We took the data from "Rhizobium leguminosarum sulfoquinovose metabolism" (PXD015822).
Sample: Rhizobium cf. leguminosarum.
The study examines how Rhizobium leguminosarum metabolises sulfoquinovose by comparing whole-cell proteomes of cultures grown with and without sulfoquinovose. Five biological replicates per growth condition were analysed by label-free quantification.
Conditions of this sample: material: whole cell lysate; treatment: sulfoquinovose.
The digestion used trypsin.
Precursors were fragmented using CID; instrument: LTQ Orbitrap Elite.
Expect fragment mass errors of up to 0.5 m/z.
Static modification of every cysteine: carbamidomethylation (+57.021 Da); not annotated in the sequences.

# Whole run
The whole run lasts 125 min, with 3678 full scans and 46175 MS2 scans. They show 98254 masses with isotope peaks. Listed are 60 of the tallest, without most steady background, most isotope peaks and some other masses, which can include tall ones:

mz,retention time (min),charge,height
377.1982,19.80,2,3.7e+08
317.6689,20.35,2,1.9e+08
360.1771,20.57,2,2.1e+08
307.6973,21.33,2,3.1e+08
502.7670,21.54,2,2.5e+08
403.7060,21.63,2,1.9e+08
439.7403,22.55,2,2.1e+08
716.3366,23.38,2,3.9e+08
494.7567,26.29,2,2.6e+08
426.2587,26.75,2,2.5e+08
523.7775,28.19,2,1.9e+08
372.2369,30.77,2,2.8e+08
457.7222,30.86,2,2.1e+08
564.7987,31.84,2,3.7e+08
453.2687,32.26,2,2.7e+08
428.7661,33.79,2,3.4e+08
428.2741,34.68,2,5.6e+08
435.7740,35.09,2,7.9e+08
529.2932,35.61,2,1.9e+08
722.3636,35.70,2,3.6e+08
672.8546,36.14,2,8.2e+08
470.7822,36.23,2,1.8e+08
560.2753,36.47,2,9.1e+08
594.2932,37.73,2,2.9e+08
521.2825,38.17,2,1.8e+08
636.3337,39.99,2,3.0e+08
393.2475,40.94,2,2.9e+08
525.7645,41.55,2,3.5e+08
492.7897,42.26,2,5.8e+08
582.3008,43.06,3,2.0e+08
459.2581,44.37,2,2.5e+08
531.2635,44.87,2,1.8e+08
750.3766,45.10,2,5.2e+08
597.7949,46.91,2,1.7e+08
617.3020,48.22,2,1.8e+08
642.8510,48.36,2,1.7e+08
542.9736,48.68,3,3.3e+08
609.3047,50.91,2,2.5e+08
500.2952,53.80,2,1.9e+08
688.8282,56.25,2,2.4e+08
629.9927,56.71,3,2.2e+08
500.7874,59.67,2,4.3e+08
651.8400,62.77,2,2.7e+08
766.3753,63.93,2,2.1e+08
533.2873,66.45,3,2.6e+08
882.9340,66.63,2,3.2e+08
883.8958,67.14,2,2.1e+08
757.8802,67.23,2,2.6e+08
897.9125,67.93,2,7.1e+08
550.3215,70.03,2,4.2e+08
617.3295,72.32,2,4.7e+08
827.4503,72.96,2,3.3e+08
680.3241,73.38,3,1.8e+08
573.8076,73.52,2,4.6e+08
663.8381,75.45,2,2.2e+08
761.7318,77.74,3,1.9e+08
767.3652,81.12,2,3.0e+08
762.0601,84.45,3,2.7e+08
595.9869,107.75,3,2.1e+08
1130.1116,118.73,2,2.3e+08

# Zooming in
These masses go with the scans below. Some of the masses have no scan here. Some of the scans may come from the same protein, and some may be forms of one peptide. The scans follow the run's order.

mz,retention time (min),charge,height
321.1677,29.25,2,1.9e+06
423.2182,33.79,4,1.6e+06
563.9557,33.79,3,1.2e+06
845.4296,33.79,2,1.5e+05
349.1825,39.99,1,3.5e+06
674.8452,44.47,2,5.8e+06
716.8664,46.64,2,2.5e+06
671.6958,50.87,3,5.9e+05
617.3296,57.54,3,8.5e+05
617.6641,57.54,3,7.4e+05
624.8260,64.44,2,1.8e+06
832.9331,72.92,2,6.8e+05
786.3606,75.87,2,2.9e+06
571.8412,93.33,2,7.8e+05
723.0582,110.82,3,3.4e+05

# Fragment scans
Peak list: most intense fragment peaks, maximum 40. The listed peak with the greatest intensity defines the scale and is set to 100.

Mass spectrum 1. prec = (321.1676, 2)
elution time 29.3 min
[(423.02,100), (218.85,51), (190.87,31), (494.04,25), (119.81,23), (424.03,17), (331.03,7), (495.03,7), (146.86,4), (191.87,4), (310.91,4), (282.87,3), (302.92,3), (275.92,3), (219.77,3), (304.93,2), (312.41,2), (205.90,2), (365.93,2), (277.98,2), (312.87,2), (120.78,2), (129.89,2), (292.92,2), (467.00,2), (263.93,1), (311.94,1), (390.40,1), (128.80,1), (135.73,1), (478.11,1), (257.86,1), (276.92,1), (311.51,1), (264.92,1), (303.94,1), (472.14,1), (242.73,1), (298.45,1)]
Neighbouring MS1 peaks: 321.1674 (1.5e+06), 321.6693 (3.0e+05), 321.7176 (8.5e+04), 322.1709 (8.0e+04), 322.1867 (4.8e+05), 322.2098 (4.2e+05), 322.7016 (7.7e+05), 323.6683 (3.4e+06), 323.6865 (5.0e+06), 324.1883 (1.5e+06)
Shortlist: none found

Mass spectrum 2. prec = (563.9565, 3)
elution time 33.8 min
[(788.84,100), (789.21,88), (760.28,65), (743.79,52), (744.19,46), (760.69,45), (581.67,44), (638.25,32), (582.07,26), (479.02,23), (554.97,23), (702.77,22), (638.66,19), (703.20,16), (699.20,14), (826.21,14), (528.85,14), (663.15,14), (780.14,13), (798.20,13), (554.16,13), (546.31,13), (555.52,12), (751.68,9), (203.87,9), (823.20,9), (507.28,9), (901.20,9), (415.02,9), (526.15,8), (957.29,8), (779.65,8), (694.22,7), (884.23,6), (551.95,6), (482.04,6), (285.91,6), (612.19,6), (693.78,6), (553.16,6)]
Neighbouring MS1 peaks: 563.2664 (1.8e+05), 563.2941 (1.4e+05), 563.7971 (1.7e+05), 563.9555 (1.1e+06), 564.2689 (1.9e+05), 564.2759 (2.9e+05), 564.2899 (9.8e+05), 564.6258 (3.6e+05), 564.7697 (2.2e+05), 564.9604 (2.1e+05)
Shortlist:
#1 IGDELGGHIVSGHVDGK [secure]
Source protein: Riboflavin synthase (A4U53_10310, A0A179B8Y2, Rhizobium leguminosarum)
Marked peaks: 203.87 (y2), 285.91 (b3), 415.02 (b4), 507.28 (y15³⁺), 526.15 (y16³⁺), 554.97 (y5), 581.67 (y12²⁺), 612.19 (y6), 638.25 (y13²⁺), 693.78 (y14-H2O²⁺), 699.20 (y7), 702.77 (y14²⁺), 743.79 (b15²⁺), 760.28 (y15²⁺), 779.65 (y16-H2O²⁺), 788.84 (y16²⁺), 798.20 (y8)

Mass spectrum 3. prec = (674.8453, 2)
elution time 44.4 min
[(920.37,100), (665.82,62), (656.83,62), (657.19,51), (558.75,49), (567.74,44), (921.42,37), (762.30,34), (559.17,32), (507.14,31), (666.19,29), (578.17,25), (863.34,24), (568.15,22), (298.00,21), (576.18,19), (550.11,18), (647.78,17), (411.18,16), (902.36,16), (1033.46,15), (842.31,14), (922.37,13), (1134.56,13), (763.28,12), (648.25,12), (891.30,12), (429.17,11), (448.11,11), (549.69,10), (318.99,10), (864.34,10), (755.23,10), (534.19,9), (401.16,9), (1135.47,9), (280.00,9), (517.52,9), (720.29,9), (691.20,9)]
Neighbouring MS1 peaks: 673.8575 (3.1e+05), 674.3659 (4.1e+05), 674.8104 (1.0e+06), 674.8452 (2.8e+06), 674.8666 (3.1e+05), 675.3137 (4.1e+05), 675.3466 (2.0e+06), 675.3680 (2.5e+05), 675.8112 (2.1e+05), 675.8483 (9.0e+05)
Shortlist:
#1 LTTIGTWQEGSR [secure]
Source protein: Riboflavin synthase (A4U53_10310, A0A179B8Y2, Rhizobium leguminosarum)
Marked peaks: 318.99 (y3), 401.16 (a4), 411.18 (b4-H2O), 429.17 (b4), 448.11 (y4), 558.75 (y10-H2O²⁺), 567.74 (y10²⁺), 576.18 (y5), 665.82 (precursor-H2O²⁺), 762.30 (y6), 763.28 (y6 isotope), 863.34 (y7), 864.34 (y7 isotope), 902.36 (y8-H2O), 920.37 (y8), 921.42 (y8 isotope), 1033.46 (y9), 1134.56 (y10), 1135.47 (y10 isotope)

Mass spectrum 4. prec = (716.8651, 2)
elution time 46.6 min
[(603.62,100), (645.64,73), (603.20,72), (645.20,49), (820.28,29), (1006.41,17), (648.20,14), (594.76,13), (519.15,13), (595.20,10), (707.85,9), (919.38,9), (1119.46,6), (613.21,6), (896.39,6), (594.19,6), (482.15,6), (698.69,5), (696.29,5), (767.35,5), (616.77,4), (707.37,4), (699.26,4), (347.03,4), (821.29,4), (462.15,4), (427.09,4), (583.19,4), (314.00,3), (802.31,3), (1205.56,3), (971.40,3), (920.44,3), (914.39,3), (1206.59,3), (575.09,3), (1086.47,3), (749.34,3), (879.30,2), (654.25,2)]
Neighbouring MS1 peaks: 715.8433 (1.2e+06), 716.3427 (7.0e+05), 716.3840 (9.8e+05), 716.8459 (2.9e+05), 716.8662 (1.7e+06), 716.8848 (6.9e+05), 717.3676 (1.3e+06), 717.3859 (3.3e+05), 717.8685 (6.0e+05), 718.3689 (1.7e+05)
Shortlist:
#1 AEILSVTAEGDATR [secure]
Source protein: Riboflavin synthase (A4U53_10310, A0A179B8Y2, Rhizobium leguminosarum)
Marked peaks: 314.00 (b3), 347.03 (y3), 427.09 (b4), 462.15 (y4), 519.15 (y5), 595.20 (b6-H2O), 613.21 (b6), 616.77 (y12²⁺), 648.20 (y6), 696.29 (b7-H2O), 707.85 (precursor-H2O²⁺), 767.35 (b8-H2O), 802.31 (y8-H2O), 820.28 (y8), 821.29 (y8 isotope), 896.39 (b9-H2O), 914.39 (b9), 919.38 (y9), 920.44 (y9 isotope), 971.40 (b10), 1006.41 (y10), 1086.47 (b11), 1119.46 (y11)

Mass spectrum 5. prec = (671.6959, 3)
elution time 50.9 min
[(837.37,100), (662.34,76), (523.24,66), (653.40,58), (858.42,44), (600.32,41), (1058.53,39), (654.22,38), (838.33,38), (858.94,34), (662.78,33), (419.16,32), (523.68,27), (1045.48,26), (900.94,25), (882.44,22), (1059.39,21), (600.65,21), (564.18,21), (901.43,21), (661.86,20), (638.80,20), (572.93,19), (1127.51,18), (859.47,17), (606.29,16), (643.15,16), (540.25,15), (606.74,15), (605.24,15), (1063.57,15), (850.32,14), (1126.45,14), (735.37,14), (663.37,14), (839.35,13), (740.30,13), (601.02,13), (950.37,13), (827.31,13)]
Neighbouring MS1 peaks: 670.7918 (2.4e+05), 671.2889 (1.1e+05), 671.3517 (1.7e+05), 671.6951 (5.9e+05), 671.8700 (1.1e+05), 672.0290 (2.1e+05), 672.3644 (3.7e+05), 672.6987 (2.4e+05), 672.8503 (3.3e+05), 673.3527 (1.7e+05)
Shortlist:
#1 VPTPSGPVNLTLPPHSNTGK [probable]
Source protein: J domain-containing protein (EHI47_00850, A0A444ID93, Rhizobium leguminosarum)
Marked peaks: 419.16 (y4), 523.24 (b11-H2O²⁺), 572.93 (y17³⁺), 638.80 (y19³⁺), 643.15 (y6), 735.37 (b8), 740.30 (y7), 837.37 (y8), 838.33 (y8 isotope), 858.42 (y17²⁺), 950.37 (y9), 1063.57 (b11)

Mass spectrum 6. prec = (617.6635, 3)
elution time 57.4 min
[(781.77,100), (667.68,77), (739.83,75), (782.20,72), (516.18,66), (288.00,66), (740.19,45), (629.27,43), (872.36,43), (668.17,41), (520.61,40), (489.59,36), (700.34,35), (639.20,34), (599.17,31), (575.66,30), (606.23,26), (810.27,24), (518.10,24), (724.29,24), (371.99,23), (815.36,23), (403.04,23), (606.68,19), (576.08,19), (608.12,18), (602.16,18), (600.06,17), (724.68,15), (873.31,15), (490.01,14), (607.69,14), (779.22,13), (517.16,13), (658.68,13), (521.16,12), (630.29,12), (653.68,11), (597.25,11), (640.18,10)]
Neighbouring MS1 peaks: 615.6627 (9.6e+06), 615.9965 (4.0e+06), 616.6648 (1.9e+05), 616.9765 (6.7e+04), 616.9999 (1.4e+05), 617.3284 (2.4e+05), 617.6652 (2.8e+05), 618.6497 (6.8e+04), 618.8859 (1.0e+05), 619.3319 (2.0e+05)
Shortlist:
#1 GKGEPGIGGGPAGDALIDIR selected as M+1 [probable]
Source protein: J domain-containing protein (EHI47_00850, A0A444ID93, Rhizobium leguminosarum)
Marked peaks: 288.00 (y2), 371.99 (b4), 403.04 (y3), 489.59 (b12²⁺), 516.18 (y4), 517.16 (y4 isotope), 518.10 (b13²⁺), 520.61 (y10²⁺), 575.66 (b14²⁺), 597.25 (y13-H2O²⁺), 602.16 (b15-H2O²⁺), 606.23 (y13²⁺), 629.27 (y5), 630.29 (y5 isotope), 639.20 (b7), 640.18 (b7 isotope), 658.68 (b16-H2O²⁺), 667.68 (b16²⁺), 700.34 (y6), 724.29 (b17²⁺), 739.83 (y16²⁺), 781.77 (b18²⁺), 810.27 (b10), 815.36 (y7), 872.36 (y8), 873.31 (y8 isotope)

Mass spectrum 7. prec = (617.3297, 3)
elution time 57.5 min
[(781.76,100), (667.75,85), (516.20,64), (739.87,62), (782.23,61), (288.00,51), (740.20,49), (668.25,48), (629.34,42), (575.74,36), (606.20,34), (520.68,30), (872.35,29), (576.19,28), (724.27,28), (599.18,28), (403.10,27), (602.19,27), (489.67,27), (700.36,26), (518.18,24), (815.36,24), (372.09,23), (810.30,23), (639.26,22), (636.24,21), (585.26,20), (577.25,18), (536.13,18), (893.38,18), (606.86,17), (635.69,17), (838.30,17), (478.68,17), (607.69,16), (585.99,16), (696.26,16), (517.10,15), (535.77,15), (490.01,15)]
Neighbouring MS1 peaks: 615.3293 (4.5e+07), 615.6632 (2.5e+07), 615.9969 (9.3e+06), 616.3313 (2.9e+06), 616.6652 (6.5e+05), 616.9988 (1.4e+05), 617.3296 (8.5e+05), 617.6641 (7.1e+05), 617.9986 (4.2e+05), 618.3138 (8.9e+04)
Shortlist:
#1 GKGEPGIGGGPAGDALIDIR [probable]
Source protein: J domain-containing protein (EHI47_00850, A0A444ID93, Rhizobium leguminosarum)
Marked peaks: 288.00 (y2), 372.09 (b4), 403.10 (y3), 489.67 (b12²⁺), 516.20 (y4), 517.10 (y4 isotope), 518.18 (b13²⁺), 520.68 (y10²⁺), 575.74 (b14²⁺), 602.19 (b15-H2O²⁺), 606.20 (y13²⁺), 629.34 (y5), 639.26 (b7), 667.75 (b16²⁺), 696.26 (b8), 700.36 (y6), 724.27 (b17²⁺), 739.87 (y16²⁺), 781.76 (b18²⁺), 810.30 (b10), 815.36 (y7), 838.30 (b19²⁺), 872.35 (y8)

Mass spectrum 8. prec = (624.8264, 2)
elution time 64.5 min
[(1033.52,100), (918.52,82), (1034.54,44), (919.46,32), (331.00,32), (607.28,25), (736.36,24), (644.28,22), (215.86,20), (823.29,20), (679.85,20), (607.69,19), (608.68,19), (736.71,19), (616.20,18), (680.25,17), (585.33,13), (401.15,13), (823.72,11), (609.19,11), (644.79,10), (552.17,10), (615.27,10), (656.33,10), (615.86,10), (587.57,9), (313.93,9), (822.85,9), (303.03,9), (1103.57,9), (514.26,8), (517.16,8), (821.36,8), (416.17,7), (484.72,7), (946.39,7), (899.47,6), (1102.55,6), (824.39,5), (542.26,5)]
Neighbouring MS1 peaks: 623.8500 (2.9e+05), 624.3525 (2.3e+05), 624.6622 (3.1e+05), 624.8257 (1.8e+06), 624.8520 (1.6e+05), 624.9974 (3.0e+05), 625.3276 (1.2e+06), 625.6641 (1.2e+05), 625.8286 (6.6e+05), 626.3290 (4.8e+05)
Shortlist:
#1 SQDPYELLGVK [secure]
Source protein: J domain-containing protein (EHI47_00850, A0A444ID93, Rhizobium leguminosarum)
Marked peaks: 215.86 (b2), 303.03 (a3 or y3), 313.93 (b3-NH3), 331.00 (b3), 416.17 (y4), 517.16 (y9²⁺), 615.86 (precursor-H2O²⁺), 821.36 (y7), 918.52 (y8), 919.46 (y8 isotope), 946.39 (b8), 1033.52 (y9), 1034.54 (y9 isotope), 1102.55 (b10)

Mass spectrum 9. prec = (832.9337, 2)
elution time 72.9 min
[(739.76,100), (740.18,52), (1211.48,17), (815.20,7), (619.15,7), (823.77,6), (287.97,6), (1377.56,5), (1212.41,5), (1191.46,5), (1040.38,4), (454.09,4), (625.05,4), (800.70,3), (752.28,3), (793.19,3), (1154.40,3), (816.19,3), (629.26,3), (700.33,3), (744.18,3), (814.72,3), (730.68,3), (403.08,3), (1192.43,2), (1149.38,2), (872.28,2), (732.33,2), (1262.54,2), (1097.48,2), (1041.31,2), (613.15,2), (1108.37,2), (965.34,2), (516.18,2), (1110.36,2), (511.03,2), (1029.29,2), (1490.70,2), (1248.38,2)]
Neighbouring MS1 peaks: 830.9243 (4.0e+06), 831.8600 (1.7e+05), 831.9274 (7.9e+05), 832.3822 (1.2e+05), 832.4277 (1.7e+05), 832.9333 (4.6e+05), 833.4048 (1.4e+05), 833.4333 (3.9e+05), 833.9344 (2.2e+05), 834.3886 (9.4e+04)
Against scan 7, the neutral mass is about 185.11 Da lighter. The peaks in common include scan 7's y2, y3, y4, y5, y6, y7, y8 and y16²⁺. Moved by the same mass: that scan's b7 to 454.09 (b5 here), b8 to 511.03 (b6 here), b10 to 625.05 (b8 here).
Shortlist:
#1 GEPGIGGGPAGDALIDIR [secure]
Source protein: J domain-containing protein (EHI47_00850, A0A444ID93, Rhizobium leguminosarum)
Marked peaks: 287.97 (y2), 403.08 (y3), 454.09 (b5), 511.03 (b6), 516.18 (y4), 625.05 (b8), 629.26 (y5), 700.33 (y6), 739.76 (y16²⁺), 793.19 (b10), 815.20 (y7), 816.19 (y7 isotope), 823.77 (precursor-H2O²⁺), 872.28 (y8), 965.34 (b12), 1040.38 (y10), 1041.31 (y10 isotope), 1097.48 (y11), 1149.38 (b14), 1154.40 (y12), 1211.48 (y13), 1212.41 (y13 isotope), 1262.54 (b15), 1377.56 (b16)

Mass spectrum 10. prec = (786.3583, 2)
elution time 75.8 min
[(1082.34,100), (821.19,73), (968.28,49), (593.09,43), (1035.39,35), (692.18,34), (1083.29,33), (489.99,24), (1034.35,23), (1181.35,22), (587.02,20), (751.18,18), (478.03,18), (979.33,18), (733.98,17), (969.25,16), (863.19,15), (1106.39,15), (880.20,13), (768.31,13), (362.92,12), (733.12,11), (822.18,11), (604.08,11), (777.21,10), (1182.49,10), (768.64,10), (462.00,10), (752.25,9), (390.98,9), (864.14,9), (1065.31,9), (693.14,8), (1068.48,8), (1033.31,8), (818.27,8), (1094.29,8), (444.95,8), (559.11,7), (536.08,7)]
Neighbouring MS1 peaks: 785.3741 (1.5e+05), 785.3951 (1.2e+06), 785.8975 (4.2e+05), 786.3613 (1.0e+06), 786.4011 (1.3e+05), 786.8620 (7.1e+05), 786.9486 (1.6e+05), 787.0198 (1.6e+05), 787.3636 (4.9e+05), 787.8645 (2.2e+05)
Shortlist:
#1 AGDFVNFEVDTMAR [secure]
Source protein: Riboflavin synthase (A4U53_10310, A0A179B8Y2, Rhizobium leguminosarum)
Marked peaks: 362.92 (a4), 390.98 (b4), 462.00 (a5), 478.03 (y4), 489.99 (b5), 587.02 (b6-NH3), 593.09 (y5), 604.08 (b6), 692.18 (y6), 693.14 (y6 isotope), 733.12 (b7-H2O), 751.18 (b7), 752.25 (b7 isotope), 777.21 (precursor-H2O²⁺), 821.19 (y7), 822.18 (y7 isotope), 863.19 (b8-NH3), 864.14 (b8-NH3 isotope), 880.20 (b8), 968.28 (y8), 969.25 (y8 isotope), 979.33 (b9), 1065.31 (y9-NH3), 1082.34 (y9), 1083.29 (y9 isotope), 1094.29 (b10), 1181.35 (y10), 1182.49 (y10 isotope)

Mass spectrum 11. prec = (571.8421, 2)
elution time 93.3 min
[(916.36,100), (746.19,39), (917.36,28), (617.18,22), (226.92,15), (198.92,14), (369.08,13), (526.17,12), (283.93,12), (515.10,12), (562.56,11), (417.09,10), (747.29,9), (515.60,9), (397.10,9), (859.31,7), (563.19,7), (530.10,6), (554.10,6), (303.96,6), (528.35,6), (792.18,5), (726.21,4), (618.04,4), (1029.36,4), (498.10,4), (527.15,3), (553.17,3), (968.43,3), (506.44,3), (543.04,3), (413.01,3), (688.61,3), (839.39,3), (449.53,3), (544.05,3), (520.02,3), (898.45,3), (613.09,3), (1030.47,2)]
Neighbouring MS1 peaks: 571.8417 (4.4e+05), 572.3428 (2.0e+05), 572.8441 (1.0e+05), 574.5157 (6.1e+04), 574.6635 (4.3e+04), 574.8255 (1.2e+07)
Shortlist:
#1 ILGLESLLER [secure]
Source protein: Sugar ABC transporter ATP-binding protein (A4A59_13225, A0A154ING3, Rhizobium leguminosarum)
Marked peaks: 198.92 (a2), 226.92 (b2), 283.93 (b3), 303.96 (y2), 369.08 (a4), 397.10 (b4), 417.09 (y3), 449.53 (y8-H2O²⁺), 498.10 (a5), 515.10 (y9²⁺), 526.17 (b5), 527.15 (b5 isotope), 530.10 (y4), 562.56 (precursor-H2O²⁺), 613.09 (b6), 617.18 (y5), 618.04 (y5 isotope), 726.21 (b7), 746.19 (y6), 747.29 (y6 isotope), 839.39 (b8), 859.31 (y7), 898.45 (y8-H2O), 916.36 (y8), 917.36 (y8 isotope), 968.43 (b9), 1029.36 (y9), 1030.47 (y9 isotope)

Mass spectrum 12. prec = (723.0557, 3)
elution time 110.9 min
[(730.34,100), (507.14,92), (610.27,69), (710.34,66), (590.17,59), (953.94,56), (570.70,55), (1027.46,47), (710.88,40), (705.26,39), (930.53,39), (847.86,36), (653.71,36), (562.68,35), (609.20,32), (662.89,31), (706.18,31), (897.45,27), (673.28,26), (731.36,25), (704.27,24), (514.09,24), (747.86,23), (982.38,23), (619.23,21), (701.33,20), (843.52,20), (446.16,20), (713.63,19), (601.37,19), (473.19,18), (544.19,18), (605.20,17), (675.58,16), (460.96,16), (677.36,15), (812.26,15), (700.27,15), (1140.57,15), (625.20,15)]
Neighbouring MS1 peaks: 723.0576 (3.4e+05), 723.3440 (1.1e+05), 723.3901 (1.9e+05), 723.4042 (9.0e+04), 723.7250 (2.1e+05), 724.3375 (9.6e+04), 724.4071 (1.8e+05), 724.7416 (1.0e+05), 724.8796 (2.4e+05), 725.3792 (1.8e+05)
Shortlist:
#1 DGDDIRLELPISLGEAVLGGK [secure]
Source protein: J domain-containing protein (EHI47_00850, A0A444ID93, Rhizobium leguminosarum)
Marked peaks: 473.19 (y5), 514.09 (b9²⁺ or y11-NH3²⁺), 544.19 (y6), 562.68 (b10²⁺), 570.70 (y12²⁺), 619.23 (b11²⁺), 662.89 (b12²⁺), 673.28 (y7), 730.34 (y8), 731.36 (y8 isotope), 747.86 (b14²⁺), 812.26 (b15²⁺), 843.52 (y9), 847.86 (b16²⁺), 897.45 (b17²⁺ or b8-NH3), 930.53 (y10), 953.94 (b18²⁺), 982.38 (b19²⁺), 1027.46 (b9), 1140.57 (y12)

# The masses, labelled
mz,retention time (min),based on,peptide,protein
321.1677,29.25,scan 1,unknown,-
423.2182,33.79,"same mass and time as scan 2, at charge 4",IGDELGGHIVSGHVDGK,Riboflavin synthase (A0A179B8Y2)
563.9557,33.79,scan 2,IGDELGGHIVSGHVDGK,Riboflavin synthase (A0A179B8Y2)
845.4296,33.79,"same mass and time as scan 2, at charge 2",IGDELGGHIVSGHVDGK,Riboflavin synthase (A0A179B8Y2)
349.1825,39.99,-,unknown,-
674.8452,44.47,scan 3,LTTIGTWQEGSR,Riboflavin synthase (A0A179B8Y2)
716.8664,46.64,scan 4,AEILSVTAEGDATR,Riboflavin synthase (A0A179B8Y2)
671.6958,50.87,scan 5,VPTPSGPVNLTLPPHSNTGK,J domain-containing protein (A0A444ID93)
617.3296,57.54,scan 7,GKGEPGIGGGPAGDALIDIR,J domain-containing protein (A0A444ID93)
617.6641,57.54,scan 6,GKGEPGIGGGPAGDALIDIR selected as M+1,J domain-containing protein (A0A444ID93)
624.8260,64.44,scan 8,SQDPYELLGVK,J domain-containing protein (A0A444ID93)
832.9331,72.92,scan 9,GEPGIGGGPAGDALIDIR,J domain-containing protein (A0A444ID93)
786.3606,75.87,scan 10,AGDFVNFEVDTMAR,Riboflavin synthase (A0A179B8Y2)
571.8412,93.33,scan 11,ILGLESLLER,Sugar ABC transporter ATP-binding protein (A0A154ING3)
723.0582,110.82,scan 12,DGDDIRLELPISLGEAVLGGK,J domain-containing protein (A0A444ID93)

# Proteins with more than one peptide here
- Scans 2, 3, 4 and 10: 4 peptides of Riboflavin synthase (A4U53_10310, A0A179B8Y2, Rhizobium leguminosarum). These scans cover residues 74-85, 94-124 and 179-192 of its 203 residues.
- Scans 5, 6, 7, 8, 9 and 12: 5 peptides of J domain-containing protein (EHI47_00850, A0A444ID93, Rhizobium leguminosarum). These scans cover residues 2-12, 177-196, 206-226 and 229-248 of its 304 residues.